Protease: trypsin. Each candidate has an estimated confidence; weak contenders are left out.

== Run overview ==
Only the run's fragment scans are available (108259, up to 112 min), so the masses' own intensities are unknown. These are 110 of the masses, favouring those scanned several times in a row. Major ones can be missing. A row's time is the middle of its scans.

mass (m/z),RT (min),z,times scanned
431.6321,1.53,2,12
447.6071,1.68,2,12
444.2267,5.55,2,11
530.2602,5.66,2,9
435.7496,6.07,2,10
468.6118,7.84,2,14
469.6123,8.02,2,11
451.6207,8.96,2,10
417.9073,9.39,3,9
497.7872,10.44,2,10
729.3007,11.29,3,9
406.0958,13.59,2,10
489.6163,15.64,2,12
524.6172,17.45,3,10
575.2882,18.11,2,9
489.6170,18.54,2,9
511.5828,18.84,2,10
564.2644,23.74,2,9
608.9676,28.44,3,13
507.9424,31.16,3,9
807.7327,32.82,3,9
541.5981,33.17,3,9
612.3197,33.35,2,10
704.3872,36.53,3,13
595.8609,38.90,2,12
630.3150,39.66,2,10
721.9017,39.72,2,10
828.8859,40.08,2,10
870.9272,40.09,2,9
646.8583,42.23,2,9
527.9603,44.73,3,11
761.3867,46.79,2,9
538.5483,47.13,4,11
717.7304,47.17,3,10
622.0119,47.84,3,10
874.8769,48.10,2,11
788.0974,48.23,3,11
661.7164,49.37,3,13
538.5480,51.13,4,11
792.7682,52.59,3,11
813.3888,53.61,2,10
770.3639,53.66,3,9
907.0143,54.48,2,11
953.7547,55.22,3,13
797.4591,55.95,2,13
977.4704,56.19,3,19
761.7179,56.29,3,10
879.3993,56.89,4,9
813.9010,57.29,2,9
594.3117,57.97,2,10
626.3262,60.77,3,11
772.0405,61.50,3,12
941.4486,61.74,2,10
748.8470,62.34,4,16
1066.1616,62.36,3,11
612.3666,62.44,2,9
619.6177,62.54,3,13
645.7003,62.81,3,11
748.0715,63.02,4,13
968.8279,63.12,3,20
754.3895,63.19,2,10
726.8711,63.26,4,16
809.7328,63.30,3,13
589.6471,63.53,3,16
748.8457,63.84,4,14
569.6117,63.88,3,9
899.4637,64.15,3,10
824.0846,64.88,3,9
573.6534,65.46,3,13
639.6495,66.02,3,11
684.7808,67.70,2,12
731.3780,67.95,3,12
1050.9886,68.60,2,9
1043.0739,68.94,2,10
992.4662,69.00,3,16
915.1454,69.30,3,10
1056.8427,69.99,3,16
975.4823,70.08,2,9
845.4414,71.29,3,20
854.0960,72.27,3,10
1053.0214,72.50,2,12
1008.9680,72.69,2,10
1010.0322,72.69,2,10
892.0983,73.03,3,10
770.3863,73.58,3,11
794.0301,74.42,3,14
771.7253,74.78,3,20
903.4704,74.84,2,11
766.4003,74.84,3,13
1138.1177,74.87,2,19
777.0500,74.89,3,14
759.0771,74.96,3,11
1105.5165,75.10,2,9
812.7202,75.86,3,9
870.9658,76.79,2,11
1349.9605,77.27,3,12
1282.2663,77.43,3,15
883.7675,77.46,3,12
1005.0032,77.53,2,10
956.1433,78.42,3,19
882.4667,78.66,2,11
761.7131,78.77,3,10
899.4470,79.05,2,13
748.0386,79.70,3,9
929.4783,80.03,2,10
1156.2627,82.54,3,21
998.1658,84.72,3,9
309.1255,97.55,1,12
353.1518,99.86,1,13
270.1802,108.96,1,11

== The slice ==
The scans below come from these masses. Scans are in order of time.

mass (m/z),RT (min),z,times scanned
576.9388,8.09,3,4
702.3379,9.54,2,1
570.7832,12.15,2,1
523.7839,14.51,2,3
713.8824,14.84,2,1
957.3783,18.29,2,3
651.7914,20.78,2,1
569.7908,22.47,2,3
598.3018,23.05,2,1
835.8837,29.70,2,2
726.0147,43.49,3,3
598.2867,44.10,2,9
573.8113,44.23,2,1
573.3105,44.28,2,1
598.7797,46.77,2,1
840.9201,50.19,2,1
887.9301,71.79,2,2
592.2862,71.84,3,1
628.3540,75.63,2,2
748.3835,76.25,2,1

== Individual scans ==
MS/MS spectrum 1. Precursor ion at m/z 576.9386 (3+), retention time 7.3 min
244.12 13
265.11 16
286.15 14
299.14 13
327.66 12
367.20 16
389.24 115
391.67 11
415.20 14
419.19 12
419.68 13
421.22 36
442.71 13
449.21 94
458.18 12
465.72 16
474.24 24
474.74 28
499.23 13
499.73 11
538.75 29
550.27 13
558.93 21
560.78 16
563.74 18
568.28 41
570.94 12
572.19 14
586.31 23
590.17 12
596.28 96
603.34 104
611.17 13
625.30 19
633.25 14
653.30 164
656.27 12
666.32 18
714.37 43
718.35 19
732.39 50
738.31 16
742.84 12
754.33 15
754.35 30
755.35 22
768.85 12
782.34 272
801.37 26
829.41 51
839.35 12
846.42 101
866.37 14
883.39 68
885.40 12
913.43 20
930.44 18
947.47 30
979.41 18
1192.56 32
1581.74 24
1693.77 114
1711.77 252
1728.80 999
Peak assignments: 389.24 (y3+ +NKK), 603.34 (y5+ +DV), 732.39 (y6+ +E), 846.42 (y7+ +N), 947.47 (y8+ +T), 474.24 (y8++), 538.75 (y9++ +E), 286.15 (b2+ +RE), 449.21 (b3+ +Y), 596.28 (b4+ +F), 653.30 (b5+ +G), 782.34 (b6+ +E), 391.67 (b6++), 883.39 (b7+ +T), 563.74 (b9++ +NE), 586.31 (y5-NH3+), 714.37 (y6-H2O+), 829.41 (y7-NH3+), 415.20 (y7-NH3++), 930.44 (y8-NH3+), 465.72 (y8-NH3++), 866.37 (b7-NH3+), 979.41 (b8-H2O+), 421.22 (a3+), 568.28 (a4+), 625.30 (a5+), 570.94 (prec-H2O+++), 1728.80 (prec+), 458.18 (int NEDV), 474.74 (y8++ M+1)
Candidates, best first:
* REYFGETNEDVNKK [confident, 99%]

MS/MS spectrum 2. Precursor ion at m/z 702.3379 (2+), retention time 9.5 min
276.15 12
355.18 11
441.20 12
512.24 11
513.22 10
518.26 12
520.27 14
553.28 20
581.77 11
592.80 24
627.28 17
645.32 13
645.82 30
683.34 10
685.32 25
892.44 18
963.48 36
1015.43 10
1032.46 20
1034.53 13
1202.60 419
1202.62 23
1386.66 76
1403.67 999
Peak assignments: 520.27 (y4+), 892.44 (y7+ +DKE), 963.48 (y8+ +A), 1034.53 (y9+ +A), 553.28 (y10++ +A), 1202.62 (y11+ +P), 645.32 (y12++ +S), 512.24 (b6+), 627.28 (b7+ +D), 592.80 (y11-H2O++), 1403.67 (prec+)
Candidates, best first:
* NSPAAADKEMLEK [probable, 90%]

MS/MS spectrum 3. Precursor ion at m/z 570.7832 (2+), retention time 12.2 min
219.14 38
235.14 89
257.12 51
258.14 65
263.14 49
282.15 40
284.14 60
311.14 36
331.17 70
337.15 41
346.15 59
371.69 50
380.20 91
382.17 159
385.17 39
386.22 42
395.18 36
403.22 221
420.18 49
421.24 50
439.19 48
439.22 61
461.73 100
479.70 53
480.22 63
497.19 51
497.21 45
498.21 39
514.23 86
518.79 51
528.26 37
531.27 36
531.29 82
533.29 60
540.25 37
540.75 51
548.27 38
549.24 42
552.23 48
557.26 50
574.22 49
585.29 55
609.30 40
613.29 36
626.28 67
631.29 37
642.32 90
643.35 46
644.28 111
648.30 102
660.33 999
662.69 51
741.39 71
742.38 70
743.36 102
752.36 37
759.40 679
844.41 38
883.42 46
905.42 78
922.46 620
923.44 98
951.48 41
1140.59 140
Peak assignments: 403.22 (y3+ +QQK), 531.29 (y4+ +Q), 660.33 (y5+ +E), 759.40 (y6+ +V), 380.20 (y6++), 922.46 (y7+ +Y), 461.73 (y7++), 382.17 (b3+ +AFY), 258.14 (y2-NH3+), 642.32 (y5-H2O+), 741.39 (y6-H2O+), 742.38 (y6-NH3+), 371.69 (y6-NH3++), 905.42 (y7-NH3+), 235.14 (int YV-CO), 257.12 (int QQ), 263.14 (int YV), 311.14 (int FY)
Candidates, best first:
* AFYVEQQQK [probable, 95%]

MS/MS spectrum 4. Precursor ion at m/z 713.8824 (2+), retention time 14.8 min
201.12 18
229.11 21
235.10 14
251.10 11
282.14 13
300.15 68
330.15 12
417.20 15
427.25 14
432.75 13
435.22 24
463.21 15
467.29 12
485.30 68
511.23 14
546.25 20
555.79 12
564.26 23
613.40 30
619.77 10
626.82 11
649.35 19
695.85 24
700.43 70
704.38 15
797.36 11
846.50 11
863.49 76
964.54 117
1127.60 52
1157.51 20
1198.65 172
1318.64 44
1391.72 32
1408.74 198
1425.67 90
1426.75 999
Peak assignments: 485.30 (y4+), 613.40 (y5+ +K), 700.43 (y6+ +S), 863.49 (y7+ +Y), 964.54 (y8+ +T), 1127.60 (y9+ +Y), 1198.65 (y10+ +A), 649.35 (y11++ +V), 300.15 (b3+ +EVA), 463.21 (b4+ +Y), 564.26 (b5+ +T), 555.79 (y9-NH3++), 282.14 (b3-H2O+), 546.25 (b5-H2O+), 435.22 (a4+), 1426.75 (prec+)
Candidates, best first:
* EVAYTYSKPLQK [confident, 99%]

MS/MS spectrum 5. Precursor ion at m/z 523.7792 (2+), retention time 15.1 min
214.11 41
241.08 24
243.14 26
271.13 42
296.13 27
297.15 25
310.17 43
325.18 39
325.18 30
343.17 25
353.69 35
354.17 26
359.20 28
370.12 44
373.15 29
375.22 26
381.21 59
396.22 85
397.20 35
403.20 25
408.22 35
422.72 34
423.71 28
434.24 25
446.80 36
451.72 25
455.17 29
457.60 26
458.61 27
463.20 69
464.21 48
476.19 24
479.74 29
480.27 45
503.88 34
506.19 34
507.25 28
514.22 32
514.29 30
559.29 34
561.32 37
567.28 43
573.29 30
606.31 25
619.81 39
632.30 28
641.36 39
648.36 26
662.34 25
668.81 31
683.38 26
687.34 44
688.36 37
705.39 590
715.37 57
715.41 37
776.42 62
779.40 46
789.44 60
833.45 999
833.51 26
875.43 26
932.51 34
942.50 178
Peak assignments: 310.17 (y2+ +YK), 381.21 (y3+ +A), 480.27 (y4+ +V), 705.39 (y6+ +PQ), 776.42 (y7+ +A), 833.45 (y8+ +G), 932.51 (y9+ +V), 214.11 (b2+ +NV), 271.13 (b3+ +G), 567.28 (b6+ +APQ), 688.36 (y6-NH3+), 243.14 (a3+), 297.15 (int APQ), 325.18 (int PQV), 354.17 (int GAPQ), 396.22 (int APQV)
Candidates, best first:
* NVGAPQVAYK [confident, 99%]

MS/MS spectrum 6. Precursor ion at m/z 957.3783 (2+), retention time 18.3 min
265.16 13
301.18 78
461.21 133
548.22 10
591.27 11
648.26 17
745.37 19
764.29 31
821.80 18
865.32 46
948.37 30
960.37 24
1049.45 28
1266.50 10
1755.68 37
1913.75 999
Peak assignments: nothing assigned
Candidates, best first: none found

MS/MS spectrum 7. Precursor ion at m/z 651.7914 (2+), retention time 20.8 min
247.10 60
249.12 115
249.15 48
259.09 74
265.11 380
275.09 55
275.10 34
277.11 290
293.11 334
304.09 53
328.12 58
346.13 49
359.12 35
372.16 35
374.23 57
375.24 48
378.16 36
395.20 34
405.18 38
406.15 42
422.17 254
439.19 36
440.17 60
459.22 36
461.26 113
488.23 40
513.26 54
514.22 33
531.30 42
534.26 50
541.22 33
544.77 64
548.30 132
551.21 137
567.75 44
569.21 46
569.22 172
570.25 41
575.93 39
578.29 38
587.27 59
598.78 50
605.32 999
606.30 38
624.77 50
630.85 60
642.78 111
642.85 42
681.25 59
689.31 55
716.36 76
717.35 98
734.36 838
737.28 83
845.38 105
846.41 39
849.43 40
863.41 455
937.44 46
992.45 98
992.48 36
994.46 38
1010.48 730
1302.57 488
Peak assignments: 374.23 (y3+ +NIK), 461.26 (y4+ +S), 548.30 (y5+ +S), 605.32 (y6+ +G), 734.36 (y7+ +E), 863.41 (y8+ +E), 1010.48 (y9+ +F), 587.27 (y10++ +Y), 293.11 (b2+ +EY), 440.17 (b3+ +F), 569.22 (b4+ +E), 716.36 (y7-H2O+), 717.35 (y7-NH3+), 845.38 (y8-H2O+), 992.48 (y9-H2O+), 275.10 (b2-H2O+), 422.17 (b3-H2O+), 551.21 (b4-H2O+), 737.28 (b6-H2O+), 265.11 (a2+), 541.22 (a4+), 642.78 (prec-H2O++), 1302.57 (prec+), 259.09 (int EE), 277.11 (int FE)
Candidates, best first:
* EYFEEGSSNIK [confident, 99%]

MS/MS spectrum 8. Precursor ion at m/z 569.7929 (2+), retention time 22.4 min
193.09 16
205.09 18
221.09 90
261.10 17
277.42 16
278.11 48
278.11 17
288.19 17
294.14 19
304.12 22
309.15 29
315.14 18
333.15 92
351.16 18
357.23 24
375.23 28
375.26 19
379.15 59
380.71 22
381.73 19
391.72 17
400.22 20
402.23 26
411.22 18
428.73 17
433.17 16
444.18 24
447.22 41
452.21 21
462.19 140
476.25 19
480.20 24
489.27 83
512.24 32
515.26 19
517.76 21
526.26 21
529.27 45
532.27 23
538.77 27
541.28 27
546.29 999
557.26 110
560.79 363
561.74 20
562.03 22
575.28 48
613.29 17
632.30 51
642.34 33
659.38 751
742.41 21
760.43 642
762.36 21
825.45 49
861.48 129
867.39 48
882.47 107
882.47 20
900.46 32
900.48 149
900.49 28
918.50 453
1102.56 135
Peak assignments: 288.19 (y2+ +LR), 375.23 (y3+ +S), 489.27 (y4+ +N), 546.29 (y5+ +G), 659.38 (y6+ +L), 760.43 (y7+ +T), 380.71 (y7++), 861.48 (y8+ +T), 918.50 (y9+ +G), 541.28 (y10++ +Y), 221.09 (b2+ +GY), 278.11 (b3+ +G), 379.15 (b4+ +T), 480.20 (b5+ +T), 357.23 (y3-H2O+), 529.27 (y5-NH3+), 642.34 (y6-NH3+), 742.41 (y7-H2O+), 900.49 (y9-H2O+), 532.27 (y10-H2O++), 462.19 (b5-H2O+), 575.28 (b6-H2O+), 632.30 (b7-H2O+), 193.09 (a2+), 351.16 (a4+), 452.21 (a5+), 560.79 (prec-H2O++)
Candidates, best first:
* GYGTTLGNSLR [confident, 99%]

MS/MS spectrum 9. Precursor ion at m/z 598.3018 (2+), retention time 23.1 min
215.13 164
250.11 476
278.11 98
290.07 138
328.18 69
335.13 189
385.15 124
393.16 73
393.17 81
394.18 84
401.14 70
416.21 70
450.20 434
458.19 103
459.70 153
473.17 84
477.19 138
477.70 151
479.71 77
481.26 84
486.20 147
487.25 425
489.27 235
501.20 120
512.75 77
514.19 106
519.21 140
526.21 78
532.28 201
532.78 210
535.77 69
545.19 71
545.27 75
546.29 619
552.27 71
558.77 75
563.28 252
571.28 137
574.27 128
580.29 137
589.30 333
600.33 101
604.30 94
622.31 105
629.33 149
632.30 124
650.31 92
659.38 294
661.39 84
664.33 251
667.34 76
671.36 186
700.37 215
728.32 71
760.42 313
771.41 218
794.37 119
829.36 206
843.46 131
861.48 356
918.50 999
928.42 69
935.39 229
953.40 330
Compared with scan 8, the neutral mass is about 57.02 Da heavier. Recurring here: that scan's y4+, y5+, y6+, y7+, y8+ and y9+. Shifted by that mass: that scan's b2+ to 278.11, b3+ to 335.13.
Peak assignments: 489.27 (y4+), 546.29 (y5+ +G), 659.38 (y6+ +L), 760.42 (y7+ +T), 861.48 (y8+ +T), 918.50 (y9+ +G), 278.11 (b2+ +(cam)-GY), 335.13 (b3+ +G), 650.31 (b6+ +TTL), 843.46 (y8-H2O+), 532.28 (y10-H2O++), 519.21 (b5-H2O+), 632.30 (b6-H2O+), 250.11 (a2+), 589.30 (prec-H2O++)
Candidates, best first:
* (cam)-GYGTTLGNSLR [likely, 70%]
* none of these [unlikely, 30%]

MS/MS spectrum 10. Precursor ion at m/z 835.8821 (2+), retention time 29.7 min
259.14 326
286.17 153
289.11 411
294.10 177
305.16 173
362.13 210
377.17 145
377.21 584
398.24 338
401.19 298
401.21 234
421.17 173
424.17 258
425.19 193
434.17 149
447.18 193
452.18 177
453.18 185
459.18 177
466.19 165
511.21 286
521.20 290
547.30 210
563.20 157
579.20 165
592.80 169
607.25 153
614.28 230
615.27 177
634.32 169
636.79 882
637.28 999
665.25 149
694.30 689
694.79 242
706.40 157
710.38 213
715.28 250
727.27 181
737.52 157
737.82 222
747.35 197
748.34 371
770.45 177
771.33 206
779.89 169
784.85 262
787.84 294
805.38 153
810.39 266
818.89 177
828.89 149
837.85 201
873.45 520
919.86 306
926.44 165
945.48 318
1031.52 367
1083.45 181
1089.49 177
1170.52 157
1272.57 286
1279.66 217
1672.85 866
Peak assignments: 377.21 (y3+ +TTR), 710.38 (y6+ +YAV), 873.45 (y7+ +Y), 1031.52 (y9+ +SA), 289.11 (b4+), 452.18 (b5+ +Y), 259.14 (y2-NH3+), 434.17 (b5-H2O+), 521.20 (b6-H2O+)
Candidates, best first:
* SSGGYSTSAYYAVTTR [probable, 90%]

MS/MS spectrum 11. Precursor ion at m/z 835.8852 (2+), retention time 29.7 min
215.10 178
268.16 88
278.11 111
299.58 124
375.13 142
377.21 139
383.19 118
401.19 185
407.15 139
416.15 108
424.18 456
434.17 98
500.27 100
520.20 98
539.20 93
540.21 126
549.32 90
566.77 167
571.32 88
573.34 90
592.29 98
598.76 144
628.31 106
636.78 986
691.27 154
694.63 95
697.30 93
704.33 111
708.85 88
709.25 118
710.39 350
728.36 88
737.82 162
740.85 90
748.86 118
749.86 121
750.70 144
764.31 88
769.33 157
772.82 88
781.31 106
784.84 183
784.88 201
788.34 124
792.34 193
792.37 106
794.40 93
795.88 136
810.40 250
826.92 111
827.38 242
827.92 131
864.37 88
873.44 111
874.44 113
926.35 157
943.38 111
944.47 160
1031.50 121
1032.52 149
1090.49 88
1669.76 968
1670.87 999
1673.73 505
Same precursor as scan 10 and at about the same time. Shared peaks include scan 10's y3+, y6+, y7+ and y9+.
Peak assignments: 377.21 (y3+ +TTR), 710.39 (y6+ +YAV), 873.44 (y7+ +Y), 944.47 (y8+ +A), 1031.50 (y9+ +S), 748.86 (y14++), 792.37 (y15++ +S), 539.20 (b6+), 434.17 (b5-H2O+), 943.38 (b10-H2O+), 827.38 (prec-NH3++), 874.44 (y7+ M+1), 1032.52 (y9+ M+1)
Candidates, best first:
* SSGGYSTSAYYAVTTR [probable, 90%]

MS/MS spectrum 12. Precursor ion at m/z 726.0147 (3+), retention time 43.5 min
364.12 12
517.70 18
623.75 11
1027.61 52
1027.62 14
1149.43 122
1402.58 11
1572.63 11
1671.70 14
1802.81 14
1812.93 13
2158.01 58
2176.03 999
Peak assignments: 1027.62 (y10+), 1812.93 (y17+), 364.12 (b3+ +(pyro)-QDH), 517.70 (b9++), 1149.43 (b10+ +D), 623.75 (b11++ +P), 1402.58 (b13+ +GV), 1802.81 (b17+), 1572.63 (b15-H2O+), 1671.70 (b16-H2O+), 2176.03 (prec+)
Candidates, best first:
* (pyro)-QDHNGFSHQDPGVTSVLLNK [probable, 90%]

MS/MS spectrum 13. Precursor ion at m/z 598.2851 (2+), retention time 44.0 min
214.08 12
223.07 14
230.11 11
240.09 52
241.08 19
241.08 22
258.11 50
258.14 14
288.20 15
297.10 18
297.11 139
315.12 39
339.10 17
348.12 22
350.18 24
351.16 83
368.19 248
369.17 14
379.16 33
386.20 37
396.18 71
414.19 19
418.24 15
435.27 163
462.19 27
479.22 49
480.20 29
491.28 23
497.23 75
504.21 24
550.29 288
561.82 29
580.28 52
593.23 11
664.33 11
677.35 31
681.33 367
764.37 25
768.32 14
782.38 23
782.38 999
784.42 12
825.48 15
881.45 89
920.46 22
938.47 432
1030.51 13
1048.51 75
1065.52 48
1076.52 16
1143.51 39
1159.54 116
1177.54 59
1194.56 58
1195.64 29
Peak assignments: 288.20 (y2+ +IR), 435.27 (y3+ +F), 550.29 (y4+ +D), 681.33 (y5+ +M), 782.38 (y6+ +T), 881.45 (y7+ +V), 938.47 (y8+ +G), 258.11 (b2+ +EQ), 315.12 (b3+ +G), 414.19 (b4+ +V), 418.24 (y3-NH3+), 764.37 (y6-H2O+), 920.46 (y8-H2O+), 1048.51 (y9-H2O+), 240.09 (b2-H2O+), 241.08 (b2-NH3+), 297.11 (b3-H2O+), 396.18 (b4-H2O+), 497.23 (b5-H2O+), 230.11 (a2+), 386.20 (a4+), 258.14 (int GVT), 348.12 (int TMD)
Candidates, best first:
* EQGVTMDFIR [confident, 99%]

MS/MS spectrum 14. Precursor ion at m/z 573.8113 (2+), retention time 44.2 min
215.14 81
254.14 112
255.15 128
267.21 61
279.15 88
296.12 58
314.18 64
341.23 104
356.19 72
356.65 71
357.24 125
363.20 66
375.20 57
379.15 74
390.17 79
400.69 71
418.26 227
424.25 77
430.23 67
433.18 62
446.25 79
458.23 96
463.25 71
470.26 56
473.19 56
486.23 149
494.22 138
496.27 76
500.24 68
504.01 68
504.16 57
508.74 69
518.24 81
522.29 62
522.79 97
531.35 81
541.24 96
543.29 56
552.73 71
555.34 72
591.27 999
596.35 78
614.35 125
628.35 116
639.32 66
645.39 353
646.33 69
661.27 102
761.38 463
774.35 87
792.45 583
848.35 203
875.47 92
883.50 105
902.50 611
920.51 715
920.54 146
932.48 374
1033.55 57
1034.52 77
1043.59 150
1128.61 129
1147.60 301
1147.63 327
Peak assignments: 494.22 (y4+), 591.27 (y5+ +P), 761.38 (y7+ +GL), 215.14 (b2+ +LT), 555.34 (b6+), 390.17 (y3-NH3+), 254.14 (b3-H2O+), 424.25 (b5-H2O+)
Candidates, best first:
* LTGLGLPSEMK isolated at M+1 [likely, 65%]
* none of these [unlikely, 35%]

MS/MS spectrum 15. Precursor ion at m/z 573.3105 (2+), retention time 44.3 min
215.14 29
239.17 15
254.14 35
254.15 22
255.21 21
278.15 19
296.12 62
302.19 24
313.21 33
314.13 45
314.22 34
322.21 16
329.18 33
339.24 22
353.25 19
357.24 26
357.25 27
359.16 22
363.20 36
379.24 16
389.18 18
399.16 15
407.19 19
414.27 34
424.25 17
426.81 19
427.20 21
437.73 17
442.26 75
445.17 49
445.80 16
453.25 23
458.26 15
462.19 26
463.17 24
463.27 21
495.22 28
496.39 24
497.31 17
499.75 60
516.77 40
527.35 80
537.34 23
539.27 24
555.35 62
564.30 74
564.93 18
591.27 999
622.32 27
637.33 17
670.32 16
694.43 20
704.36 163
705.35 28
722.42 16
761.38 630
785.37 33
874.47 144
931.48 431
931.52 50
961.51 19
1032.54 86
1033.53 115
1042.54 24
Peak assignments: 278.15 (y2+ +MK), 407.19 (y3+ +E), 591.27 (y5+ +PS), 704.36 (y6+ +L), 761.38 (y7+ +G), 874.47 (y8+ +L), 437.73 (y8++), 931.48 (y9+ +G), 1032.54 (y10+ +T), 516.77 (y10++), 215.14 (b2+ +LT), 442.26 (b5+ +GLG), 555.35 (b6+ +L), 389.18 (y3-H2O+), 254.15 (b3-H2O+), 424.25 (b5-H2O+), 537.34 (b6-H2O+), 414.27 (a5+), 527.35 (a6+), 564.30 (prec-H2O++), 445.17 (int PSEM)
Candidates, best first:
* LTGLGLPSEMK [confident, 99%]

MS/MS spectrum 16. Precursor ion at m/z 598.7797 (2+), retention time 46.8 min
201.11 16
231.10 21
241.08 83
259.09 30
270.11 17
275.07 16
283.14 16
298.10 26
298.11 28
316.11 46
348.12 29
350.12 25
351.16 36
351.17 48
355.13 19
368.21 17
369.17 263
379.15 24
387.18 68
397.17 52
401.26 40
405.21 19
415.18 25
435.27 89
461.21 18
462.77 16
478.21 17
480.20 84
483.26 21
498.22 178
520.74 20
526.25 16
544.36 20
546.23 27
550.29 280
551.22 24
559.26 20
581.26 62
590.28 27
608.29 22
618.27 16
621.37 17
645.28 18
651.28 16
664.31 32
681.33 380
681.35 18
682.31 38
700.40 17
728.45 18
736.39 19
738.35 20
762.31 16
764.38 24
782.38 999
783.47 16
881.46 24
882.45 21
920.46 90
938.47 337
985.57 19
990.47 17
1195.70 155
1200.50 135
Compared with scan 13, the neutral mass is about 0.99 Da heavier. Shared peaks include that scan's y3+, y4+, y5+, y6+, y7+ and y8+. Shifted by that mass: scan 13's b2+ to 259.09, b3+ to 316.11, b4+ to 415.18.
Peak assignments: 435.27 (y3+ +FIR), 550.29 (y4+ +D), 681.33 (y5+ +M), 782.38 (y6+ +T), 881.46 (y7+ +V), 938.47 (y8+ +G), 259.09 (b2+ +EQ(deam)), 316.11 (b3+ +G), 415.18 (b4+ +V), 762.31 (b7+ +TMD), 664.31 (y5-NH3+), 764.38 (y6-H2O+), 920.46 (y8-H2O+), 241.08 (b2-H2O+), 298.11 (b3-H2O+), 397.17 (b4-H2O+), 498.22 (b5-H2O+), 231.10 (a2+), 387.18 (a4+), 590.28 (prec-NH3++)
Candidates, best first:
* EQ(deam)GVTMDFIR [probable, 95%]

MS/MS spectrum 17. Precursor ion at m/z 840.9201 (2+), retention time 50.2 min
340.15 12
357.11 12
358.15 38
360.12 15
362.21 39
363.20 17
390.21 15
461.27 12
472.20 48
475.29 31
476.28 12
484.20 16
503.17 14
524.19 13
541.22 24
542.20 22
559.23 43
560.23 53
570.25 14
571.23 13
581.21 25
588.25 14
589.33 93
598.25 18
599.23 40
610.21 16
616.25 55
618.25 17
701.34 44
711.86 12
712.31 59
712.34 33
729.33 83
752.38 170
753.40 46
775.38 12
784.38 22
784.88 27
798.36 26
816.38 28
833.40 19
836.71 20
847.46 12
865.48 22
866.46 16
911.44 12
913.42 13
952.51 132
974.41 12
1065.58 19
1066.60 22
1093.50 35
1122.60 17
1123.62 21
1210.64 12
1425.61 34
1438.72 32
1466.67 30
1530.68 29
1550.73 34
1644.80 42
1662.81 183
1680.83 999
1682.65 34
Peak assignments: 362.21 (y4+), 475.29 (y5+ +L), 589.33 (y6+ +N), 752.38 (y7+ +Y), 865.48 (y8+ +I), 952.51 (y9+ +S), 1065.58 (y10+ +L), 1122.60 (y11+ +G), 1438.72 (y14+ +DNS), 784.38 (y15++ +E), 358.15 (b3+ +IED), 472.20 (b4+ +N), 559.23 (b5+ +S), 616.25 (b6+ +G), 729.33 (b7+ +L), 816.38 (b8+ +S), 847.46 (y8-H2O+), 1550.73 (y15-NH3+), 775.38 (y15-H2O++), 340.15 (b3-H2O+), 541.22 (b5-H2O+), 542.20 (b5-NH3+), 598.25 (b6-H2O+), 599.23 (b6-NH3+), 712.31 (b7-NH3+), 798.36 (b8-H2O+), 911.44 (b9-H2O+), 701.34 (a7+), 1680.83 (prec+), 784.88 (y15++ M+1)
Candidates, best first:
* IEDNSGLSIYNLGTGK [possible, 50%]
* LEDNSGLSIYNLGTGK [possible, 50%]
Mass alone cannot separate the I and L versions.

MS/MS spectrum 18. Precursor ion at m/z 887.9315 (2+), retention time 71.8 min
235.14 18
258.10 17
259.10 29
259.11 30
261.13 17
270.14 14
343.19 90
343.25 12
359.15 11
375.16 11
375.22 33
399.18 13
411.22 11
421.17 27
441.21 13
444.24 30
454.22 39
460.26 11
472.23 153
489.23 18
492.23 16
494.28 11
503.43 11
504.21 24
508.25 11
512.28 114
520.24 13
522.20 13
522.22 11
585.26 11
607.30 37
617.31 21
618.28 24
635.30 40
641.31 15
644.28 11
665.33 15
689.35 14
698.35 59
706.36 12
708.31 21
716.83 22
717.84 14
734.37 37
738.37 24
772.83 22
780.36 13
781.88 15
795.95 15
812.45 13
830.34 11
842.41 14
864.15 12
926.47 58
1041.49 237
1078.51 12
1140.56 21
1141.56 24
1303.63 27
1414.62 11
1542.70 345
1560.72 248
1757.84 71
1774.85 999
Peak assignments: 375.22 (y3+ +LDK), 512.28 (y4+ +H), 698.35 (y5+ +W), 926.47 (y7+ +DI), 1041.49 (y8+ +D), 1140.56 (y9+ +V), 1303.63 (y10+ +Y), 716.83 (y11++ +E), 1560.72 (y12+ +Q), 343.19 (b3+ +TIQ), 472.23 (b4+ +E), 635.30 (b5+ +Y), 734.37 (b6+ +V), 494.28 (y4-H2O+), 708.31 (y11-NH3++), 1542.70 (y12-H2O+), 454.22 (b4-H2O+), 618.28 (b5-NH3+), 444.24 (a4+), 607.30 (a5+), 1774.85 (prec+), 258.10 (int QE), 421.17 (int QEY), 1141.56 (y9+ M+1)
Candidates, best first:
* TIQEYVDDIWHLDK [confident, 99%]

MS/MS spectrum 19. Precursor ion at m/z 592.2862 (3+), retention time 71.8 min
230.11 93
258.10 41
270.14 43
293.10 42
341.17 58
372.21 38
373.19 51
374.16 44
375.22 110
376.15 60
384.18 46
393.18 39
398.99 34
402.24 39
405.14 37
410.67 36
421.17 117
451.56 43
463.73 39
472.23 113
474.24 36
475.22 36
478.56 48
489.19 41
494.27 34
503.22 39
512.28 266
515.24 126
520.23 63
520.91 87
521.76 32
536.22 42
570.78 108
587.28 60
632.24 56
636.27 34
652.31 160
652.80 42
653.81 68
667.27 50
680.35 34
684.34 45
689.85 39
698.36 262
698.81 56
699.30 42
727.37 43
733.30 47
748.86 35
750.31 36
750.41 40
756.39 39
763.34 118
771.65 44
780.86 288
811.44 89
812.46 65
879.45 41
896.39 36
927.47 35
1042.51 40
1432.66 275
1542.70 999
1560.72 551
Same neutral mass as scan 18, at another charge and at about the same time. Recurring here: that scan's b4+, y3+, y4+, y5+ and y12+.
Peak assignments: 375.22 (y3+ +LDK), 512.28 (y4+ +H), 698.36 (y5+ +W), 811.44 (y6+ +I), 463.73 (y7++ +D), 570.78 (y9++ +VD), 652.31 (y10++ +Y), 1432.66 (y11+ +E), 1560.72 (y12+ +Q), 780.86 (y12++), 520.91 (y12+++), 472.23 (b4+), 494.27 (y4-H2O+), 680.35 (y5-H2O+), 341.17 (y5-NH3++), 1542.70 (y12-H2O+), 748.86 (b12-NH3++), 258.10 (int QE), 421.17 (int QEY), 520.23 (int QEYV)
Candidates, best first:
* TIQEYVDDIWHLDK [confident, 99%]

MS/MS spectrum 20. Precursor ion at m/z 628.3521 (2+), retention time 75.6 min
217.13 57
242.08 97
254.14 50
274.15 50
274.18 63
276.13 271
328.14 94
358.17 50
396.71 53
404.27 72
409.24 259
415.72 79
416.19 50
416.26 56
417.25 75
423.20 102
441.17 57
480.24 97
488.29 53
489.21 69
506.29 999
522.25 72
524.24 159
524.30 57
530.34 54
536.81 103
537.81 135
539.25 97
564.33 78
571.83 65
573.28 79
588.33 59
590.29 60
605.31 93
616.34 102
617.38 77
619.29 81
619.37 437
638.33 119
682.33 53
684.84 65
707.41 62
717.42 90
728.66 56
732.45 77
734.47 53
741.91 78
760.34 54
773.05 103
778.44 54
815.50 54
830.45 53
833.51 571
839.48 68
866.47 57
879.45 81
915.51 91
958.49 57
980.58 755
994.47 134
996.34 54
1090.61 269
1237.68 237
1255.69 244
Peak assignments: 409.24 (y3+ +YVK), 506.29 (y4+ +P), 619.37 (y5+ +I), 732.45 (y6+ +L), 833.51 (y7+ +T), 417.25 (y7++), 980.58 (y8+ +F), 276.13 (b2+ +FQ), 423.20 (b3+ +F), 524.24 (b4+ +T), 815.50 (y7-H2O+), 1090.61 (y9-H2O+), 1255.69 (prec+)
Candidates, best first:
* FQFTLIPYVK [confident, 99%]

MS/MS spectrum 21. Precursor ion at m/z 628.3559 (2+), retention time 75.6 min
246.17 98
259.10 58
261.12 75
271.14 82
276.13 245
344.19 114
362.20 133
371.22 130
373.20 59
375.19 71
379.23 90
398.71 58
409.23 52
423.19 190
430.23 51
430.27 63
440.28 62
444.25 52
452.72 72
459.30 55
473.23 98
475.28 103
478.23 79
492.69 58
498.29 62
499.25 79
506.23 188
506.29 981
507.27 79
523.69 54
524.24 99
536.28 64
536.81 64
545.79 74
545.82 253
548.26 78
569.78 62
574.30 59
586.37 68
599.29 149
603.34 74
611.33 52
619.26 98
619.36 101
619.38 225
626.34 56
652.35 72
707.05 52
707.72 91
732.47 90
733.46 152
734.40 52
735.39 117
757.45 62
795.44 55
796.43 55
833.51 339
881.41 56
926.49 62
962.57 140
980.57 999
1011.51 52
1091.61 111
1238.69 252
Same precursor as scan 20 and at about the same time. The peaks in common include that scan's b3+, b4+, y3+, y4+, y5+, y6+, y7+ and y8+.
Peak assignments: 409.23 (y3+ +YVK), 506.29 (y4+ +P), 619.38 (y5+ +I), 732.47 (y6+ +L), 833.51 (y7+ +T), 980.57 (y8+ +F), 276.13 (b2+ +FQ), 423.19 (b3+ +F), 524.24 (b4+ +T), 962.57 (y8-H2O+), 545.82 (y9-H2O++), 259.10 (b2-NH3+), 506.23 (b4-H2O+), 1091.61 (b9-H2O+), 619.36 (prec-H2O++), 362.20 (int FTL)
Candidates, best first:
* FQFTLIPYVK [confident, 99%]

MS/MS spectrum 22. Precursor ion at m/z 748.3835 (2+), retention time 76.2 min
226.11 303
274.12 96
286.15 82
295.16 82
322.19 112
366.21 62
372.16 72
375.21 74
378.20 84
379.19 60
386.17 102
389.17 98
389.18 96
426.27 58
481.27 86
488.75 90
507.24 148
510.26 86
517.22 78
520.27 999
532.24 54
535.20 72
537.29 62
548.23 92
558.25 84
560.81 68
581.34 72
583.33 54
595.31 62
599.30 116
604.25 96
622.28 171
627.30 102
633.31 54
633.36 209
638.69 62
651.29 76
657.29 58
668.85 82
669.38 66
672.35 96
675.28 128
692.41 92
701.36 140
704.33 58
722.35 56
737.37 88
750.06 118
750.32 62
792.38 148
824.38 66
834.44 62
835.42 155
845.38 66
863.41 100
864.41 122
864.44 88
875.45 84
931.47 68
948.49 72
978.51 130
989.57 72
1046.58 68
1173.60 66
Peak assignments: 295.16 (y2+ +YI), 520.27 (y4+ +PQ), 633.36 (y5+ +L), 378.20 (b3+ +IYT), 507.24 (b4+ +E), 622.28 (b5+ +D), 792.38 (b7+ +VA), 863.41 (b8+ +A), 604.25 (b5-H2O+), 845.38 (b8-H2O+)
Candidates, best first:
* IYTEDVAALPQYI [confident, 99%]

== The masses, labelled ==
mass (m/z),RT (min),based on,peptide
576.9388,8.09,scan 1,REYFGETNEDVNKK
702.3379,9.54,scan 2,NSPAAADKEMLEK
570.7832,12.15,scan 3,AFYVEQQQK
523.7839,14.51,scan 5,NVGAPQVAYK
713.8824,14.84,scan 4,EVAYTYSKPLQK
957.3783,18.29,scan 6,unknown
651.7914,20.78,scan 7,EYFEEGSSNIK
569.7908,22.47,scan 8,GYGTTLGNSLR
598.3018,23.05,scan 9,(cam)-GYGTTLGNSLR (uncertain)
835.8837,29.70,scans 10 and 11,SSGGYSTSAYYAVTTR
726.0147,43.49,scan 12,(pyro)-QDHNGFSHQDPGVTSVLLNK
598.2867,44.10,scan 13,EQGVTMDFIR
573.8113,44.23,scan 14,LTGLGLPSEMK isolated at M+1 (uncertain)
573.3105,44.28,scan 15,LTGLGLPSEMK
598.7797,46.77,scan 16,EQ(deam)GVTMDFIR
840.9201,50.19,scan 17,IEDNSGLSIYNLGTGK (I or L uncertain)
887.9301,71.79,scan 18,TIQEYVDDIWHLDK
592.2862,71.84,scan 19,TIQEYVDDIWHLDK
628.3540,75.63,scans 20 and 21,FQFTLIPYVK
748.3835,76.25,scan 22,IYTEDVAALPQYI